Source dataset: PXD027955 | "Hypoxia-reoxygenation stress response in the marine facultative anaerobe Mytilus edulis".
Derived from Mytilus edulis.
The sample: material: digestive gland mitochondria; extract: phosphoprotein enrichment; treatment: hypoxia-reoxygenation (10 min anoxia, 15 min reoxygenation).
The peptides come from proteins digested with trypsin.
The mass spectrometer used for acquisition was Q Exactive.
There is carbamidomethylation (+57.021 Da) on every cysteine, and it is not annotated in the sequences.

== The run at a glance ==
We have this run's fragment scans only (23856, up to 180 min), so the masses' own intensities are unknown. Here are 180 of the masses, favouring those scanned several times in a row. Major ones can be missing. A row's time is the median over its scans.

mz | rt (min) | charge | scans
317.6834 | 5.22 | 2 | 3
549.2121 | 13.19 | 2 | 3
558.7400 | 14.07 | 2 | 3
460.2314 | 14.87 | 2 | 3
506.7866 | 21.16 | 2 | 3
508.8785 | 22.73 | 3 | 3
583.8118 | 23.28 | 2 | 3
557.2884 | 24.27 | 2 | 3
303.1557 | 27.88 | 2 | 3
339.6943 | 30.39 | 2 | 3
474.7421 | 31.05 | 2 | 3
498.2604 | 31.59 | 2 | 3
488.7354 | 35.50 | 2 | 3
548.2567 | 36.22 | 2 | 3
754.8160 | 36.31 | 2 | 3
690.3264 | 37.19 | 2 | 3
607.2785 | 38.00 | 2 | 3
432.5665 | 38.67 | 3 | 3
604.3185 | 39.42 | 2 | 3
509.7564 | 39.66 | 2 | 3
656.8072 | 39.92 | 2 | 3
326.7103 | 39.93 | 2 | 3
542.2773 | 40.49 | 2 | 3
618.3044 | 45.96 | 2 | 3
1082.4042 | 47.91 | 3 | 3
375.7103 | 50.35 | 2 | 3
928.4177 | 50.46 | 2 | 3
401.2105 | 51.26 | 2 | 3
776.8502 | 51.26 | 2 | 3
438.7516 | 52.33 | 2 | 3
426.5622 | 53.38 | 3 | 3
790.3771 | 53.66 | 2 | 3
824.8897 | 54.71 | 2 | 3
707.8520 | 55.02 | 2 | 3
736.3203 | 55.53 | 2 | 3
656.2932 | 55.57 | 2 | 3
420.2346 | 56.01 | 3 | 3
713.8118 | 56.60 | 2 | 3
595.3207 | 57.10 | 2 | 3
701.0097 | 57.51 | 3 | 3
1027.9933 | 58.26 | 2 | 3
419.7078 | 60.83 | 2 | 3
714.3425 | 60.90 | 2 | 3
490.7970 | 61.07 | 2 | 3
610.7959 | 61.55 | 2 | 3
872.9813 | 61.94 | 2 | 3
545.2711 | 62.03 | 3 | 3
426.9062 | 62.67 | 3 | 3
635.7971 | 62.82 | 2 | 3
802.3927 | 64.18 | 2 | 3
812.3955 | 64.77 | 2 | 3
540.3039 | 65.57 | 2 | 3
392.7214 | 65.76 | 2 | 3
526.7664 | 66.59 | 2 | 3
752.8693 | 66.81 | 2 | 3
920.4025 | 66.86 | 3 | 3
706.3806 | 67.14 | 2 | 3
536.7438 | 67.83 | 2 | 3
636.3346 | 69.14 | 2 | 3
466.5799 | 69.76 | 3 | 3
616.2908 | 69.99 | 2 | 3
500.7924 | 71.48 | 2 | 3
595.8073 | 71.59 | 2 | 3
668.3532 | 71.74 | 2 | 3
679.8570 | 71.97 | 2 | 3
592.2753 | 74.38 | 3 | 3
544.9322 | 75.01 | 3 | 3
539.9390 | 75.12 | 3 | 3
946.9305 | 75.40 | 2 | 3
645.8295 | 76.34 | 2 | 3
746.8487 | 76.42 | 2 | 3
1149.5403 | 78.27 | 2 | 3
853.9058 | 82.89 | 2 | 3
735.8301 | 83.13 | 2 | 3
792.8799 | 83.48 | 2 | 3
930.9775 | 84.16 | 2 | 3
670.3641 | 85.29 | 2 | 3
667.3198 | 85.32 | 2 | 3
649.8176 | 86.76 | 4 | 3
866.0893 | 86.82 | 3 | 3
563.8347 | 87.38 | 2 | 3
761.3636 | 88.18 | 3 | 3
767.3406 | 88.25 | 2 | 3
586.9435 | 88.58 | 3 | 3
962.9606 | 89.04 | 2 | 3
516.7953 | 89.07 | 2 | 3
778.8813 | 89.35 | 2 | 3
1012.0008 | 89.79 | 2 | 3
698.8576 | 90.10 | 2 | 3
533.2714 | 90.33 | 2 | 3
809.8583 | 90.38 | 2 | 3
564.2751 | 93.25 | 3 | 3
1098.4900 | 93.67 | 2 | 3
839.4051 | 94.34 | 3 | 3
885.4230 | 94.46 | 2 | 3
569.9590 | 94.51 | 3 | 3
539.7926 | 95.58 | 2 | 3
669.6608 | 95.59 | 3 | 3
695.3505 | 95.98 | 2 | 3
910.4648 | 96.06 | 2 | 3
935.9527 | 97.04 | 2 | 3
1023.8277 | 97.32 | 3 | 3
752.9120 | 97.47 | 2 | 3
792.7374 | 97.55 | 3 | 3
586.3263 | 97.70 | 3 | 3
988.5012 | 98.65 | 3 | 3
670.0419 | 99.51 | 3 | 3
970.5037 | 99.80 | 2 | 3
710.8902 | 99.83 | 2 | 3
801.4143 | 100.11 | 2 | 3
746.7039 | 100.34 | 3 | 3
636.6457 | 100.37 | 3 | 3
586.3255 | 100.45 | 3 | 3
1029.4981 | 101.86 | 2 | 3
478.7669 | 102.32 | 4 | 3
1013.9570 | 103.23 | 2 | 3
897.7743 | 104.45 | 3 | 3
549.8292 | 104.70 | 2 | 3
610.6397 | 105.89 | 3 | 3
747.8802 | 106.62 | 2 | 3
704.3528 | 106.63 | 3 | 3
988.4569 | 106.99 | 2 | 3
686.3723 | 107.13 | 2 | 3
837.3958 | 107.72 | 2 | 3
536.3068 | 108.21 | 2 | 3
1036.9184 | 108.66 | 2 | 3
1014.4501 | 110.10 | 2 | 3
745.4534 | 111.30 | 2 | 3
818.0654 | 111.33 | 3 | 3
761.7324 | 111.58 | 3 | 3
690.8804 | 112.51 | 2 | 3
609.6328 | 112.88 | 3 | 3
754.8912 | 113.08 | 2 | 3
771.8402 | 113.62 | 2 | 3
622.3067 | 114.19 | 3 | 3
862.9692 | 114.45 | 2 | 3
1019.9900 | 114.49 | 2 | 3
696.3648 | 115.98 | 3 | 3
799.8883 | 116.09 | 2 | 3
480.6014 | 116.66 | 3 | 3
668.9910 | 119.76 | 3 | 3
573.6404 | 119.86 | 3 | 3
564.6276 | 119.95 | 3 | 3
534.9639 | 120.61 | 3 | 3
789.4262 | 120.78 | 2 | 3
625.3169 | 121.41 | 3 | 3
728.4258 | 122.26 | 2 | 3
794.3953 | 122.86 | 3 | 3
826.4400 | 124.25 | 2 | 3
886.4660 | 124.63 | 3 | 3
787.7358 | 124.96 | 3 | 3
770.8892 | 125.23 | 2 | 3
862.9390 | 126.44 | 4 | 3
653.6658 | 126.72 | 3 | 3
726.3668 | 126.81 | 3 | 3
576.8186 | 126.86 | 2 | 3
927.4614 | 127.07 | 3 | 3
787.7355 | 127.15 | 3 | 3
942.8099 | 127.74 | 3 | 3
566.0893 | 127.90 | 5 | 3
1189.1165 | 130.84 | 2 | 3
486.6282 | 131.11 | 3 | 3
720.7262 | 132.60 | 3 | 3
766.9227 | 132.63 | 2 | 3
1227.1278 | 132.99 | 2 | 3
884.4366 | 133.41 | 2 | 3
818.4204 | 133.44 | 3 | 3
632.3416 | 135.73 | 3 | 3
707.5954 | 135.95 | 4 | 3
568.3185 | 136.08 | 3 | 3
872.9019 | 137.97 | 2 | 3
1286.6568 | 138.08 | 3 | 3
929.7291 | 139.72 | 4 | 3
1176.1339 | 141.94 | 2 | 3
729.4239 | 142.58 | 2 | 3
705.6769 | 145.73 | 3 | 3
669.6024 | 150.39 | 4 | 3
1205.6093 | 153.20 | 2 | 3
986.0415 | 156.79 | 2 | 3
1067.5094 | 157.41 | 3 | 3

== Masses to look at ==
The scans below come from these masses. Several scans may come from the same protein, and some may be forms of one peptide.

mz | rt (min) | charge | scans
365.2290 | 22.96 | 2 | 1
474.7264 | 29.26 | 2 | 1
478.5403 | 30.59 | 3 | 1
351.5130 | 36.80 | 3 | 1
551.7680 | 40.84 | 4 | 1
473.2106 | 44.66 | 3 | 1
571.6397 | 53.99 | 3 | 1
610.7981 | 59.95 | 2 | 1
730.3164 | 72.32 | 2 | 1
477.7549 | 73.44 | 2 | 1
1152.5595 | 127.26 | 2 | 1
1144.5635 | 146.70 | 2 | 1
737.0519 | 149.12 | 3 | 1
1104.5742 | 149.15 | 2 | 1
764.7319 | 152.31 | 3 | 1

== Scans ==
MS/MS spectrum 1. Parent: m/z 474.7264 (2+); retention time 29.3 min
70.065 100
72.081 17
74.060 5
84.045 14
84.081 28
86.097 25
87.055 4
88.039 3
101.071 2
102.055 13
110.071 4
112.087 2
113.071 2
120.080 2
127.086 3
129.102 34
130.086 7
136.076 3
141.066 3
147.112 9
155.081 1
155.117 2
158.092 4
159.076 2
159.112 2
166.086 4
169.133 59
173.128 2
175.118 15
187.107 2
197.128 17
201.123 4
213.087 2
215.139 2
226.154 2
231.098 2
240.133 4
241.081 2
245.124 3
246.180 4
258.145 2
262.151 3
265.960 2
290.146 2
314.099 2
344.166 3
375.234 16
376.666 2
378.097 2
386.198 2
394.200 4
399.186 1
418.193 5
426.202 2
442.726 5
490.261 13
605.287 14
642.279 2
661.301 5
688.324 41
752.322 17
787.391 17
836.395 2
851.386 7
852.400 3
First choice: PVM(ox)DDLSR - high
Protein: Tyrosine-protein kinase (MEDL_6393, A0A8S3Q462)
Fragment matches: y1 175.118; y2 262.151; y3 375.234; y4 490.261; y5 605.287; y6 752.322; y6²⁺ 376.666; y7 851.386; y7²⁺ 426.202; b2 197.128; b3 344.166; y1-NH3 158.092; y2-NH3 245.124; y6-CH4SO 688.324; y7-CH4SO 787.391; y7-CH4SO²⁺ 394.200; a2 169.133; p-CH4SO²⁺ 442.726; internal LS-CO 173.128; internal LS 201.123; internal M(ox)DD 378.097; immonium P 70.065; immonium V 72.081; immonium L/I 86.097; immonium D 88.039; immonium R-NH3 112.087

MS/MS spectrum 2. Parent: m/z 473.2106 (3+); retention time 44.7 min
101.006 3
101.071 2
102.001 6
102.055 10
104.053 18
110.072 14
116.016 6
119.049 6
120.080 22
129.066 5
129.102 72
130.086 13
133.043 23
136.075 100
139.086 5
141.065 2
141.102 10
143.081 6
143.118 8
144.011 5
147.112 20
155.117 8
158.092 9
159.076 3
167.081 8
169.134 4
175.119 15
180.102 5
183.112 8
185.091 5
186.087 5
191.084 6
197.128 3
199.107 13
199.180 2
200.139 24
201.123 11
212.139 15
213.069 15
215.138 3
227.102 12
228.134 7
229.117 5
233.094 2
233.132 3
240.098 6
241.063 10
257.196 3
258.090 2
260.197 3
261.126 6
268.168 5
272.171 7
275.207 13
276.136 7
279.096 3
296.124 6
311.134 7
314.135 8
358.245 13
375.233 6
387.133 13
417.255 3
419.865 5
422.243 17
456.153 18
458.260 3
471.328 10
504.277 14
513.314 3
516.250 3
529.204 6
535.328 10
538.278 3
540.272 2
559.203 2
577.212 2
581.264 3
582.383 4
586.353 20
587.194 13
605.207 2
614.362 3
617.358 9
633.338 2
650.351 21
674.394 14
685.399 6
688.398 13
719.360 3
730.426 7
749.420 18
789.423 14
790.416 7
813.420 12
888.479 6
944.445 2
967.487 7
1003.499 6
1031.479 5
First choice: CPESMYDIM(ox)KK - high
Protein: Tyrosine-protein kinase (MEDL_6393, A0A8S3Q462)
Fragment matches: y1 147.112; y2 275.207; y3 422.243; y4 535.328; y4²⁺ 268.168; y5 650.351; y6 813.420; y7 944.445; y8 1031.479; y8²⁺ 516.250; y10³⁺ 419.865; b2 258.090; b3 387.133; b5 605.207; y1-H2O 129.102; y1-NH3 130.086; y2-H2O 257.196; y3-CH4SO 358.245; y4-CH4SO 471.328; y5-CH4SO 586.353; y5-NH3 633.338; y6-CH4SO 749.420; y8-CH4SO 967.487; b4-H2O 456.153; b5-H2O 587.194; a1 133.043; a5 577.212; internal PES-H2O 296.124; internal PES 314.135; immonium E 102.055; immonium M 104.053; immonium Y 136.075

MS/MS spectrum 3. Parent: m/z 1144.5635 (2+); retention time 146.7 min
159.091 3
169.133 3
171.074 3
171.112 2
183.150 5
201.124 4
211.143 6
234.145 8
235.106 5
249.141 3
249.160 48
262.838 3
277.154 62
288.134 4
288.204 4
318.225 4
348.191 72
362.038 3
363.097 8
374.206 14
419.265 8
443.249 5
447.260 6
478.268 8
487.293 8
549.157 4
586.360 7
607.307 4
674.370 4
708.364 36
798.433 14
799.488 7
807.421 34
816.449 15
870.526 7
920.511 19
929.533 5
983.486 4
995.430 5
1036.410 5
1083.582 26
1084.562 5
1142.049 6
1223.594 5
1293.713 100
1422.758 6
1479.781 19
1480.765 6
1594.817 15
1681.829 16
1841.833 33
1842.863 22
First choice: LYAVCSDGEPIYIVTELMSK - high
Protein: Tyrosine-protein kinase (MEDL_6393, A0A8S3Q462)
Fragment matches: y2 234.145; y4 478.268; y5 607.307; y6 708.364; y7 807.421; y8 920.511; y9 1083.582; y11 1293.713; y12 1422.758; y13 1479.781; y14 1594.817; y16 1841.833; b2 277.154; b3 348.191; b4 447.260; b9 995.430; b15 1681.829; a2 249.160; a4 419.265; internal AV 171.112; internal PI-CO 183.150; internal VT 201.124; internal PI 211.143; internal YA 235.106; internal CSD 363.097; internal PIY 374.206; internal IVTE 443.249; internal PIYI 487.293; internal PIYIV 586.360

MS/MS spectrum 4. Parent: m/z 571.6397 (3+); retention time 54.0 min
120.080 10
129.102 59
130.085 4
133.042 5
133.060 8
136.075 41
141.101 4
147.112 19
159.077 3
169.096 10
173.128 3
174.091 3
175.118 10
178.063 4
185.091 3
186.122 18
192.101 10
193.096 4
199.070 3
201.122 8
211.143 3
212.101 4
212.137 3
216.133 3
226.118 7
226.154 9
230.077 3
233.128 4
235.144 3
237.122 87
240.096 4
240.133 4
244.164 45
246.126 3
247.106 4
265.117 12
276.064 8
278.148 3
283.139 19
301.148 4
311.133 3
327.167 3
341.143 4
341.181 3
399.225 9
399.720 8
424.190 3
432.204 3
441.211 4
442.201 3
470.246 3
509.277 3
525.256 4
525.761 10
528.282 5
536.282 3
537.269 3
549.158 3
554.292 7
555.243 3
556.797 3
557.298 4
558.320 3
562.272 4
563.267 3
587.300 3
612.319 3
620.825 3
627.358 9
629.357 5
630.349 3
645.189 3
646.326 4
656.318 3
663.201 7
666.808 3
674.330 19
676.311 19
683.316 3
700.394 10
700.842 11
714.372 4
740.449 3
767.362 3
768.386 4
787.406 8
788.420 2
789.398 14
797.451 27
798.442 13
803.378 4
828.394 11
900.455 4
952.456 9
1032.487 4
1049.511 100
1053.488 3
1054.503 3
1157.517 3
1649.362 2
First choice: ISSKEEIEPAANSLPK - high
Protein: Protein farnesyltransferase subunit beta (MEDL_48015, A0A8S3U3K2)
Fragment matches: y1 147.112; y2 244.164; y5 558.320; y6 629.357; y7 700.394; y8 797.451; y8²⁺ 399.225; b2 201.122; b6 674.330; b7 787.406; y1-H2O 129.102; y1-NH3 130.085; y2-H2O 226.154; b6-H2O 656.318; a2 173.128

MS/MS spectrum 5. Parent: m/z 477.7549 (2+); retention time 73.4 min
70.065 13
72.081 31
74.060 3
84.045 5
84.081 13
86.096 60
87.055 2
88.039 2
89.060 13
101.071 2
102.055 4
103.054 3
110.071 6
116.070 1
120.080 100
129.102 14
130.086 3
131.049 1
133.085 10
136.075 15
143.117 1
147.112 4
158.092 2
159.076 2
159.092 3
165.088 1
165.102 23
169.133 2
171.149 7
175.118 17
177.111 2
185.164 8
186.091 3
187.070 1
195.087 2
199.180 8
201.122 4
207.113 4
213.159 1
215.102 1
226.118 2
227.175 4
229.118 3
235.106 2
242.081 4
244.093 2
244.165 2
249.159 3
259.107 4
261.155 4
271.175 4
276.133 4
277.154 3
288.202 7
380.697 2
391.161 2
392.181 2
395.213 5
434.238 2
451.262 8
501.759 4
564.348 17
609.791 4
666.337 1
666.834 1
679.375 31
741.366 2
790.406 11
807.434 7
First choice: FQDLYLR - high
Protein: Sodium/hydrogen exchanger (MEDL_48124, A0A8S3U0U7)
Fragment matches: y1 175.118; y2 288.202; y3 451.262; y4 564.348; y5 679.375; y6 807.434; b2 276.133; b3 391.161; y1-NH3 158.092; y2-NH3 271.175; y3-NH3 434.238; y6-NH3 790.406; y6-H2O²⁺ 395.213; b2-NH3 259.107; internal DL-CO 201.122; internal DL 229.118; internal QD 244.093; internal LY-CO 249.159; internal LY 277.154; internal DLY 392.181; immonium Q-NH3 84.045; immonium L/I 86.096; immonium D 88.039; immonium Q 101.071; immonium F 120.080; immonium Y 136.075

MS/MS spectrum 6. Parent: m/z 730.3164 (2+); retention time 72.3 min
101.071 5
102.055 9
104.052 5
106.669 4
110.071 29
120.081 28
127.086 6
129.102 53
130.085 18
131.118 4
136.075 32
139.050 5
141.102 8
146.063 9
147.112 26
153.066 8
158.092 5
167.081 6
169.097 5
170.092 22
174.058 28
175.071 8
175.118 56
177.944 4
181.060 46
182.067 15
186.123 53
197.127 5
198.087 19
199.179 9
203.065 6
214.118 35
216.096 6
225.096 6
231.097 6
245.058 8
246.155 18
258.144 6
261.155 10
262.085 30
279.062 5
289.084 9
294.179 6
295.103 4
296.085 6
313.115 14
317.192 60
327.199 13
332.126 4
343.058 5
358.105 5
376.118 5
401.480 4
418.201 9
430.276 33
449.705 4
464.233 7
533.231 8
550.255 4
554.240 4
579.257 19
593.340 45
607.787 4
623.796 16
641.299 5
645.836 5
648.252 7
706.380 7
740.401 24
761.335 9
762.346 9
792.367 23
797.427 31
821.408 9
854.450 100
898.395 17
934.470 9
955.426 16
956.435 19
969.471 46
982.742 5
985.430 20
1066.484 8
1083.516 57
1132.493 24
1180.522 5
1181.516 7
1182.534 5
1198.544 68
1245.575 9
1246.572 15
First choice: NM(ox)DNN(deam)GGFYIAAR - high
Protein: Tyrosine-protein kinase (MEDL_6393, A0A8S3Q462)
Fragment matches: y1 175.118; y2 246.155; y3 317.192; y4 430.276; y5 593.340; y6 740.401; y7 797.427; y8 854.450; y9 969.471; y10 1083.516; y11 1198.544; b2 262.085; y1-NH3 158.092; y10-NH3 1066.484; y11-H2O 1180.522; y11-NH3 1181.516; b2-CH4SO 198.087; b2-NH3 245.058; b3-CH4SO 313.115; immonium M 104.052; immonium F 120.081; immonium Y 136.075

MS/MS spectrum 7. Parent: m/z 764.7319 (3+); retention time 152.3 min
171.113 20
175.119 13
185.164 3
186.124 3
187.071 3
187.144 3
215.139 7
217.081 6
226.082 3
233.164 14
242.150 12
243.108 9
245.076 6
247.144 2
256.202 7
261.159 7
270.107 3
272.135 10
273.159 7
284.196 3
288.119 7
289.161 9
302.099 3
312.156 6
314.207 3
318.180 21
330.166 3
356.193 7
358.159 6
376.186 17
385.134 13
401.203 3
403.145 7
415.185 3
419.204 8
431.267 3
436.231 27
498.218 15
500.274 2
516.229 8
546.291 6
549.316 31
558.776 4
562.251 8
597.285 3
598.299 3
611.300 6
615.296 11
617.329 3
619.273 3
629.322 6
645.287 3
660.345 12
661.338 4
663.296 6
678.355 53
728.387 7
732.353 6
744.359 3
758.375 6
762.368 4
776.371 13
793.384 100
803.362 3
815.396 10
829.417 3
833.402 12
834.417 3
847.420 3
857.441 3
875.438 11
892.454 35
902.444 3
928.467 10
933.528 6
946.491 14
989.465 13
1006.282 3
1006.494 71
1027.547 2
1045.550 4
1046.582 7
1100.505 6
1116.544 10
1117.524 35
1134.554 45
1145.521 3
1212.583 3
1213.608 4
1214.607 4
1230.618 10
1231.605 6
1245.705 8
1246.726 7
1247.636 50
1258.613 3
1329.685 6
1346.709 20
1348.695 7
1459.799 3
First choice: AVFLDADTLVLQNVDELFNR - high
Protein: glycogenin glucosyltransferase (MEDL_15825, A0A8S3R298)
Fragment matches: y1 175.119; y2 289.161; y3 436.231; y4 549.316; y5 678.355; y6 793.384; y7 892.454; y8 1006.494; y9 1134.554; y10 1247.636; y11 1346.709; y12 1459.799; b2 171.113; b3 318.180; b4 431.267; b5 546.291; b6 617.329; b7 732.353; b8 833.402; b9 946.491; b10 1045.550; y2-NH3 272.135; y3-NH3 419.204; y5-H2O 660.345; y5-NH3 661.338; y7-NH3 875.438; y8-NH3 989.465; y9-H2O 1116.544; y9-NH3 1117.524; y9-H2O²⁺ 558.776; y10-NH3 1230.618; y11-NH3 1329.685; b8-H2O 815.396; b9-H2O 928.467; b10-H2O 1027.547; internal DA 187.071; internal TL-CO 187.144; internal TL 215.139; internal DT 217.081; internal FL-CO 233.164; internal LQ 242.150; internal QN 243.108; internal DE 245.076; internal VF 247.144; internal FL 261.159; internal ADT-H2O 270.107; internal ADT 288.119; internal DAD 302.099; internal DTL-H2O 312.156; internal TLV 314.207; internal DTL 330.166; internal LQN 356.193; internal DEL 358.159; internal FLD 376.186; internal ADTL 401.203; internal DADT 403.145; internal LDAD 415.185

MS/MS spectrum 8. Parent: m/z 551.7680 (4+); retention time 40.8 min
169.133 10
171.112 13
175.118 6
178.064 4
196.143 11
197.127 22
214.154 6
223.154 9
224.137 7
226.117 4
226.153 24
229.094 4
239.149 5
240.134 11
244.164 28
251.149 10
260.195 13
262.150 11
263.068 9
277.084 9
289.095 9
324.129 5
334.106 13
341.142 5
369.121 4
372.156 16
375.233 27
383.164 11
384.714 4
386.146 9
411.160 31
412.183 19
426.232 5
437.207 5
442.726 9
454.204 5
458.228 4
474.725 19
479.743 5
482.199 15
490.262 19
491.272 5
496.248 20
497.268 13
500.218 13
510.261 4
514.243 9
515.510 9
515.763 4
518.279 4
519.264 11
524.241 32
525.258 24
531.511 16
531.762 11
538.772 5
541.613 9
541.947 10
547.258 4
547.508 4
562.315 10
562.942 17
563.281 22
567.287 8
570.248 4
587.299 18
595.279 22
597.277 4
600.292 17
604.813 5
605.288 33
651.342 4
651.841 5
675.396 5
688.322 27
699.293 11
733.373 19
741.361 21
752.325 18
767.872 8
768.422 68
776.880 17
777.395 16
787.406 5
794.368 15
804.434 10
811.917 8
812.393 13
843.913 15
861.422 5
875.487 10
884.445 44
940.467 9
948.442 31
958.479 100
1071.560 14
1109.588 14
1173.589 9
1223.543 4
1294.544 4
Compared with scan 1, the neutral mass is about 1255.60 Da heavier. Shared peaks include that scan's y1, y2, y3, y4, y5 and y6.
First choice: QLM(ox)EPCQKPKPVM(ox)DDLSR - high
Protein: Tyrosine-protein kinase (MEDL_6393, A0A8S3Q462)
Fragment matches: y1 175.118; y2 262.150; y3 375.233; y4 490.262; y5 605.288; y6 752.325; y8 948.442; y8²⁺ 474.725; y9²⁺ 538.772; y10 1173.589; y10²⁺ 587.299; y11²⁺ 651.342; y14²⁺ 843.913; y14³⁺ 562.942; y6-CH4SO 688.322; y8-CH4SO 884.445; y8-CH4SO²⁺ 442.726; y10-CH4SO 1109.588; y14-CH4SO²⁺ 811.917; b2-H2O 224.137; b3-NH3 372.156; b4-H2O 500.218; a2 214.154; p-H2O⁴⁺ 547.258; p-NH3⁴⁺ 547.508; internal PCQ 386.146; internal PCQK 514.243; y14³⁺ M+1 563.281; y11²⁺ M+1 651.841

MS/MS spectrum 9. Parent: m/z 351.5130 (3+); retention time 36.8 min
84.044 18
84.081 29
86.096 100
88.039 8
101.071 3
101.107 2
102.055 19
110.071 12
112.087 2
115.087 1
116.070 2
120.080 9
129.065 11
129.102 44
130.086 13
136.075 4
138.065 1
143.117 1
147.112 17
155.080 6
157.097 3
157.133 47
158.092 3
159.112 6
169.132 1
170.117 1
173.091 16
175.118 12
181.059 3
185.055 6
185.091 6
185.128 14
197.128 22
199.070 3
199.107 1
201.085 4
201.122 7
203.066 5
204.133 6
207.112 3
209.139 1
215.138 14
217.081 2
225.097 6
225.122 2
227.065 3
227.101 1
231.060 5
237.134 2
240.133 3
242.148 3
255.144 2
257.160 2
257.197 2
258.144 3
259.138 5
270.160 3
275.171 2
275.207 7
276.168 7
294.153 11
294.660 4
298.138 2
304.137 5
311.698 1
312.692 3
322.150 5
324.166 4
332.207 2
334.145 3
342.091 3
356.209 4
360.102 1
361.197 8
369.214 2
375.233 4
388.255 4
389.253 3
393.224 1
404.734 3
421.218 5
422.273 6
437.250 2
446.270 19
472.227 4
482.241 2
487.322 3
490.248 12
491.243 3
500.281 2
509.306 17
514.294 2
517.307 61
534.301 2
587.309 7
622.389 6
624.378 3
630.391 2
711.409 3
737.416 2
First choice: AEDDLSFKK - high
Protein: Tyrosine-protein kinase (MEDL_6393, A0A8S3Q462)
Fragment matches: y1 147.112; y2 275.207; y3 422.273; y4 509.306; y5 622.389; y5²⁺ 311.698; y6 737.416; y6²⁺ 369.214; y8²⁺ 491.243; b2 201.085; y1-H2O 129.102; y1-NH3 130.086; y2-H2O 257.197; y8-H2O²⁺ 482.241; a2 173.091; internal EDD-H2O 342.091; internal EDD 360.102; immonium E-H2O 84.044; immonium K-NH3 84.081; immonium L/I 86.096; immonium D 88.039; immonium K 101.107; immonium E 102.055; immonium F 120.080

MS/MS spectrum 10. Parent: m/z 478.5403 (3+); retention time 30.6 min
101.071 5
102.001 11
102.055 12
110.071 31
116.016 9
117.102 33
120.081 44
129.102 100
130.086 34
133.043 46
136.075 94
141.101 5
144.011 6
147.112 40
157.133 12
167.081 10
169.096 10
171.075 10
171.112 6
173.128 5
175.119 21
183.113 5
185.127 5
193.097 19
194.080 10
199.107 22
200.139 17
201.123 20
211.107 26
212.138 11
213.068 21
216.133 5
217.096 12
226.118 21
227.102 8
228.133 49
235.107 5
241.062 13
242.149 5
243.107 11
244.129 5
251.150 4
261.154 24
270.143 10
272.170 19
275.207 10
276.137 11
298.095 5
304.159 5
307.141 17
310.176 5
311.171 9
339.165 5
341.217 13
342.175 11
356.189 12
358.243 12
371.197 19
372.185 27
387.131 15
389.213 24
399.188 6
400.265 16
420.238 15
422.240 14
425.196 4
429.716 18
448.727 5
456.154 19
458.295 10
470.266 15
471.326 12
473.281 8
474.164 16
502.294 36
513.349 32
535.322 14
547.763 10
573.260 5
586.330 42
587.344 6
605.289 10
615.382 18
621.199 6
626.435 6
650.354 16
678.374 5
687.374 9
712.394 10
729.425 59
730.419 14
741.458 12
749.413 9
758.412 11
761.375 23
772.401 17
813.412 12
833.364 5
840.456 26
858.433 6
Compared with scan 2, this peptide measures about 15.99 Da heavier. The peaks in common include scan 2's b3, y1, y2, y3, y4, y5 and y6. Shifted by that mass, divided by the ion's charge: that scan's b5 to 621.199, y10³⁺ to 425.196.
First choice: CPESM(ox)YDIM(ox)KK - high
Protein: Tyrosine-protein kinase (MEDL_6393, A0A8S3Q462)
Fragment matches: y1 147.112; y2 275.207; y3 422.240; y4 535.322; y5 650.354; y6 813.412; y10³⁺ 425.196; b3 387.131; b4 474.164; b5 621.199; y1-H2O 129.102; y1-NH3 130.086; y3-CH4SO 358.243; y4-CH4SO 471.326; y6-CH4SO 749.413; b4-H2O 456.154; a1 133.043; immonium E 102.055; immonium Y 136.075

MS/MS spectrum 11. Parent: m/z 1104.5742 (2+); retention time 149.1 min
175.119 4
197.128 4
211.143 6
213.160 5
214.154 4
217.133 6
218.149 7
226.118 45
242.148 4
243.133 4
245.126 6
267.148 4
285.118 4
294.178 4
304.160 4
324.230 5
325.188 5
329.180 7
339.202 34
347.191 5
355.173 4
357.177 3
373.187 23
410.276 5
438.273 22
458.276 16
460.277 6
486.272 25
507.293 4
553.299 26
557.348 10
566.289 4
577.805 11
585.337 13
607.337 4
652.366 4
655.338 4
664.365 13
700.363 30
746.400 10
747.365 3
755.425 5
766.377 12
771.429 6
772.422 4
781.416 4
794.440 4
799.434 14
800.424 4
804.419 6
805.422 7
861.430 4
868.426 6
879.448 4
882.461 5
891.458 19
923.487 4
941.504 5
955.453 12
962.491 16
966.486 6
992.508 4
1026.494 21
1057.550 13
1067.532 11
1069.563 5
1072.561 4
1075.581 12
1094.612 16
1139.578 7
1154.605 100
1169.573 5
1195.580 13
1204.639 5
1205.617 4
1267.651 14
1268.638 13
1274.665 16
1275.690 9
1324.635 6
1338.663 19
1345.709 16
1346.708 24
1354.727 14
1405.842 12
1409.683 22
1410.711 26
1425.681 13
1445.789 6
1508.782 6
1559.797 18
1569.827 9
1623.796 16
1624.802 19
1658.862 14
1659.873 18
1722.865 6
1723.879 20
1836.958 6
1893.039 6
First choice: FPQLVDVAAQIASGM(ox)GFLEAK - high
Protein: Tyrosine-protein kinase (MEDL_6393, A0A8S3Q462)
Fragment matches: y2 218.149; y3 347.191; y4 460.277; y5 607.337; y6 664.365; y8 868.426; y9 955.453; y10 1026.494; y11 1139.578; y12 1267.651; y13 1338.663; y14 1409.683; y15 1508.782; y16 1623.796; y17 1722.865; b2 245.126; b3 373.187; b4 486.272; b5 585.337; b6 700.363; b7 799.434; b9 941.504; b10 1069.563; y3-H2O 329.180; y8-CH4SO 804.419; y9-CH4SO 891.458; y10-CH4SO 962.491; y11-CH4SO 1075.581; y13-CH4SO 1274.665; y14-CH4SO 1345.709; y16-CH4SO 1559.797; y17-CH4SO 1658.862; b3-H2O 355.173; b7-H2O 781.416; b9-H2O 923.487; a2 217.133; a4 458.276; internal VAA 242.148; internal PQL 339.202; internal DVAA 357.177; internal PQLVD 553.299; internal PQLVDV 652.366; y14-CH4SO M+1 1346.708; y16 M+1 1624.802; y17-CH4SO M+1 1659.873

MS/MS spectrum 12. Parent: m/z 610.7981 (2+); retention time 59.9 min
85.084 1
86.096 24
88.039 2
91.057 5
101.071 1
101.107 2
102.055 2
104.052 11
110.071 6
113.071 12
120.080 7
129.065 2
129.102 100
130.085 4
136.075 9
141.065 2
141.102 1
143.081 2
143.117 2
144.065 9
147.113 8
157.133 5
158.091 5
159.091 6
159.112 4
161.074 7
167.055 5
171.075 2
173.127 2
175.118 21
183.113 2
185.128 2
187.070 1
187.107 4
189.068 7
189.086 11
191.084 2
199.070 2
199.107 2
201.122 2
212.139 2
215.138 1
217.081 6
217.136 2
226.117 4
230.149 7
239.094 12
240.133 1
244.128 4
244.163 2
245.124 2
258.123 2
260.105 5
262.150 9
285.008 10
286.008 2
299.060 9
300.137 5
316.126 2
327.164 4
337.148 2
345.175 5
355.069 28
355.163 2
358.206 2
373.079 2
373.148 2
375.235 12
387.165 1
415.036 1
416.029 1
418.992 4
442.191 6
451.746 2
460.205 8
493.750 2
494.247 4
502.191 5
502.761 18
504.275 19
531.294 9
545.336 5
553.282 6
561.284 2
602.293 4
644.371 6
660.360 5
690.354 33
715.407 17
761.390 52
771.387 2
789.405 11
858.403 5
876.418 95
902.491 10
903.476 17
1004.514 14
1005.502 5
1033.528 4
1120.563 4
First choice: DTKDAWEISR - high
Protein: Tyrosine-protein kinase (MEDL_6393, A0A8S3Q462)
Fragment matches: y1 175.118; y2 262.150; y3 375.235; y4 504.275; y5 690.354; y6 761.390; y7 876.418; y8 1004.514; y8²⁺ 502.761; y9²⁺ 553.282; b2 217.081; b3 345.175; b4 460.205; y1-NH3 158.091; y2-NH3 245.124; y3-NH3 358.206; y7-H2O 858.403; y8-H2O²⁺ 493.750; y8-NH3²⁺ 494.247; b2-H2O 199.070; b3-H2O 327.164; b4-H2O 442.191; a1 88.039; a2 189.086; internal IS-CO 173.127; internal IS-H2O 183.113; internal DA 187.070; internal IS 201.122; internal TK-H2O 212.139; internal TK 230.149; internal KD 244.128; internal AW 258.123; internal WE 316.126; internal DAW 373.148; internal AWE 387.165; internal DAWE 502.191; immonium L/I 86.096; immonium K 101.107; immonium E 102.055; immonium W 159.091

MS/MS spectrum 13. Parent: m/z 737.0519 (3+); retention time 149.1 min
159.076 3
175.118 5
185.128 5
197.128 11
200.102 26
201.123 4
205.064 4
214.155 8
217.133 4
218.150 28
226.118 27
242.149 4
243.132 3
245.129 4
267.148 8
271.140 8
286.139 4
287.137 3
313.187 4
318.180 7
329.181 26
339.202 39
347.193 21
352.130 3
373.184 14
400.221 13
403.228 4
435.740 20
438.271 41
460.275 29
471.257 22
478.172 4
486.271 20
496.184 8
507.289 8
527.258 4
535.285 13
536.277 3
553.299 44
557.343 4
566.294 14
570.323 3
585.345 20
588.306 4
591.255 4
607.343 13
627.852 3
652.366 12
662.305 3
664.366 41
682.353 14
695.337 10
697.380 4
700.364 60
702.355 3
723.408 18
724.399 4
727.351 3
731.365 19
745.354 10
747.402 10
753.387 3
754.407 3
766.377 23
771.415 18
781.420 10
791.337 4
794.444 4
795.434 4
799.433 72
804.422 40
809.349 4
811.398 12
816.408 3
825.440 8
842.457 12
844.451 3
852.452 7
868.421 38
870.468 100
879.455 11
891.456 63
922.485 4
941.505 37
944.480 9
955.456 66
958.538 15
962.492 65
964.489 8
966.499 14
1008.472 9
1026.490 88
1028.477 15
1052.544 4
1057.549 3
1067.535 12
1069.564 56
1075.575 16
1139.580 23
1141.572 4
First choice: FPQLVDVAAQIASGM(ox)GFLEAK at M+1 - fairly high
Protein: Tyrosine-protein kinase (MEDL_6393, A0A8S3Q462)
Fragment matches: y2 218.150; y3 347.193; y4 460.275; y5 607.343; y6 664.366; y7 811.398; y8 868.421; y9 955.456; y10 1026.490; y11 1139.580; b2 245.129; b3 373.184; b4 486.271; b5 585.345; b6 700.364; b7 799.433; b8 870.468; b9 941.505; b10 1069.564; y2-NH3 201.123; y3-H2O 329.181; y7-CH4SO 747.402; y8-CH4SO 804.422; y9-CH4SO 891.456; y10-CH4SO 962.492; y10-H2O 1008.472; y11-CH4SO 1075.575; b6-H2O 682.353; b7-H2O 781.420; b8-H2O 852.452; b10-NH3 1052.544; a2 217.133; a5 557.343; internal AS 159.076; internal IA 185.128; internal AQ 200.102; internal GM(ox) 205.064; internal QL-CO 214.155; internal PQ 226.118; internal QL 242.149; internal LE 243.132; internal AAQ 271.140; internal DVA 286.139; internal AQI 313.187; internal GFL 318.180; internal PQL 339.202; internal M(ox)GF 352.130; internal QIAS 400.221; internal PQLV 438.271; internal PQLVD 553.299; internal PQLVDV 652.366

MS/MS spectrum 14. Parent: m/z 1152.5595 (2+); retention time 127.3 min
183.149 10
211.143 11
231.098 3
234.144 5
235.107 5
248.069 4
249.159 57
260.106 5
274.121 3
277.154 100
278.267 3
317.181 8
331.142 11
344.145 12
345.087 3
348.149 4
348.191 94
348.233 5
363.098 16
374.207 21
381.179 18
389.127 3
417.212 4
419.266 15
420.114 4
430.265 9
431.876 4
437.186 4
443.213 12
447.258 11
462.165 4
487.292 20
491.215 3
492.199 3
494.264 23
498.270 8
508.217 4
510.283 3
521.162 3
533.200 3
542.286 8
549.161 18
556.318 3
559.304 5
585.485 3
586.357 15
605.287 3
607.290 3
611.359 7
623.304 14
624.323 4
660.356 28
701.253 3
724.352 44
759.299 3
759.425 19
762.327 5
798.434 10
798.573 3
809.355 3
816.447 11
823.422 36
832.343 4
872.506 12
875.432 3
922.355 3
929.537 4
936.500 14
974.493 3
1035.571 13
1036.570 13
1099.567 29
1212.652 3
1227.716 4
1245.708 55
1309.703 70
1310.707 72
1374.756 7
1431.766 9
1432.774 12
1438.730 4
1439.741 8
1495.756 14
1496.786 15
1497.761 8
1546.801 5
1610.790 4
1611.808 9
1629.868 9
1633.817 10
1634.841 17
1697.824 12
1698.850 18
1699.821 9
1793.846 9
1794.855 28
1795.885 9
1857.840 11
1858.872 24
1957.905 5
Compared with scan 3, this peptide measures about 15.99 Da heavier. The peaks in common include that scan's b2, b3, b4 and y2. Moved by the same mass: scan 3's y4 to 494.264, y5 to 623.304, y6 to 724.352, y7 to 823.422, y8 to 936.500.
First choice: LYAVCSDGEPIYIVTELM(ox)SK - high
Protein: Tyrosine-protein kinase (MEDL_6393, A0A8S3Q462)
Fragment matches: y2 234.144; y3 381.179; y4 494.264; y5 623.304; y6 724.352; y7 823.422; y8 936.500; y9 1099.567; y10 1212.652; y11 1309.703; y13 1495.756; y14 1610.790; y15 1697.824; y16 1857.840; b2 277.154; b3 348.191; b4 447.258; b5 607.290; b7 809.355; y3-CH4SO 317.181; y4-CH4SO 430.265; y5-CH4SO 559.304; y6-CH4SO 660.356; y7-CH4SO 759.425; y8-CH4SO 872.506; y9-CH4SO 1035.571; y11-CH4SO 1245.708; y12-CH4SO 1374.756; y13-CH4SO 1431.766; y14-CH4SO 1546.801; y15-CH4SO 1633.817; y16-CH4SO 1793.846; a2 249.159; a4 419.266; internal PI-CO 183.149; internal PI 211.143; internal TE 231.098; internal YA 235.107; internal CS 248.069; internal VC 260.106; internal AVC 331.142; internal CSD-H2O 345.087; internal CSD 363.098; internal PIY 374.207; internal SDGE 389.127; internal CSDG 420.114; internal VCSD 462.165; internal PIYI 487.292; internal TELM(ox) 491.215; internal PIYIV 586.357; y9-CH4SO M+1 1036.570; y11 M+1 1310.707; y13-CH4SO M+1 1432.774

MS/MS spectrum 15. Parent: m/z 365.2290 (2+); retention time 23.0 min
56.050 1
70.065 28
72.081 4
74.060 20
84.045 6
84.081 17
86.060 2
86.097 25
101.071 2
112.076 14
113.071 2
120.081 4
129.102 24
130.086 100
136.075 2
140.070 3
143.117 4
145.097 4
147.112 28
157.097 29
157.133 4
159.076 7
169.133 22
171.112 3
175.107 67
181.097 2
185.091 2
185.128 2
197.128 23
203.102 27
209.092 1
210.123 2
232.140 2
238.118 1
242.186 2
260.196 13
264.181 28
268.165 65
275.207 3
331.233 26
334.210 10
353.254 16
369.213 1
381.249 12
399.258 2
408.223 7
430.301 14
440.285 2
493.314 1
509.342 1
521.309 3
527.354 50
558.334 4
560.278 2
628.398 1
First choice: TTPVAIK - high
Protein: Tyrosine-protein kinase (MEDL_6393, A0A8S3Q462)
Fragment matches: y1 147.112; y2 260.196; y3 331.233; y4 430.301; y5 527.354; y5²⁺ 264.181; y6 628.398; b2 203.102; y1-H2O 129.102; y1-NH3 130.086; y2-H2O 242.186; b2-H2O 185.091; a1 74.060; a2 175.107; internal VA-CO 143.117; internal AI-CO 157.133; internal PV-CO 169.133; internal VA 171.112; internal AI 185.128; internal PV 197.128; internal PVA 268.165; internal TPVA 369.213; internal PVAI 381.249; immonium P 70.065; immonium V 72.081; immonium K-NH3 84.081; immonium L/I 86.097

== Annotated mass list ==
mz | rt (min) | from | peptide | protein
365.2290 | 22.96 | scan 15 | TTPVAIK | Tyrosine-protein kinase (A0A8S3Q462)
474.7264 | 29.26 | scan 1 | PVM(ox)DDLSR | Tyrosine-protein kinase (A0A8S3Q462)
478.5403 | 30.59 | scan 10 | CPESM(ox)YDIM(ox)KK | Tyrosine-protein kinase (A0A8S3Q462)
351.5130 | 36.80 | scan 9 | AEDDLSFKK | Tyrosine-protein kinase (A0A8S3Q462)
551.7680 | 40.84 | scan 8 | QLM(ox)EPCQKPKPVM(ox)DDLSR | Tyrosine-protein kinase (A0A8S3Q462)
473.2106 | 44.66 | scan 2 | CPESMYDIM(ox)KK | Tyrosine-protein kinase (A0A8S3Q462)
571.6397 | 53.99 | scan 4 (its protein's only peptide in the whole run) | ISSKEEIEPAANSLPK | Protein farnesyltransferase subunit beta (A0A8S3U3K2) (rests on one peptide)
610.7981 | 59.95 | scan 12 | DTKDAWEISR | Tyrosine-protein kinase (A0A8S3Q462)
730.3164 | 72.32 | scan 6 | NM(ox)DNN(deam)GGFYIAAR | Tyrosine-protein kinase (A0A8S3Q462)
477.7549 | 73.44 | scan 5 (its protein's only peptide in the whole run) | FQDLYLR | Sodium/hydrogen exchanger (A0A8S3U0U7) (rests on one peptide)
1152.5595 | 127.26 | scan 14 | LYAVCSDGEPIYIVTELM(ox)SK | Tyrosine-protein kinase (A0A8S3Q462)
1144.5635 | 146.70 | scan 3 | LYAVCSDGEPIYIVTELMSK | Tyrosine-protein kinase (A0A8S3Q462)
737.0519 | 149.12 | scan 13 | FPQLVDVAAQIASGM(ox)GFLEAK at M+1 | Tyrosine-protein kinase (A0A8S3Q462)
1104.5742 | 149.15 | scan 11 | FPQLVDVAAQIASGM(ox)GFLEAK | Tyrosine-protein kinase (A0A8S3Q462)
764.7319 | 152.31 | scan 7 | AVFLDADTLVLQNVDELFNR | glycogenin glucosyltransferase (A0A8S3R298)

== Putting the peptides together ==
- Scans 1, 2, 3, 6, 8, 9, 10, 11, 12, 13, 14 and 15: 9 peptides of Tyrosine-protein kinase (MEDL_6393, A0A8S3Q462). These scans cover residues 78-86, 193-205, 228-255, 280-286, 316-335, 352-372 and 479-489 of its 525 residues.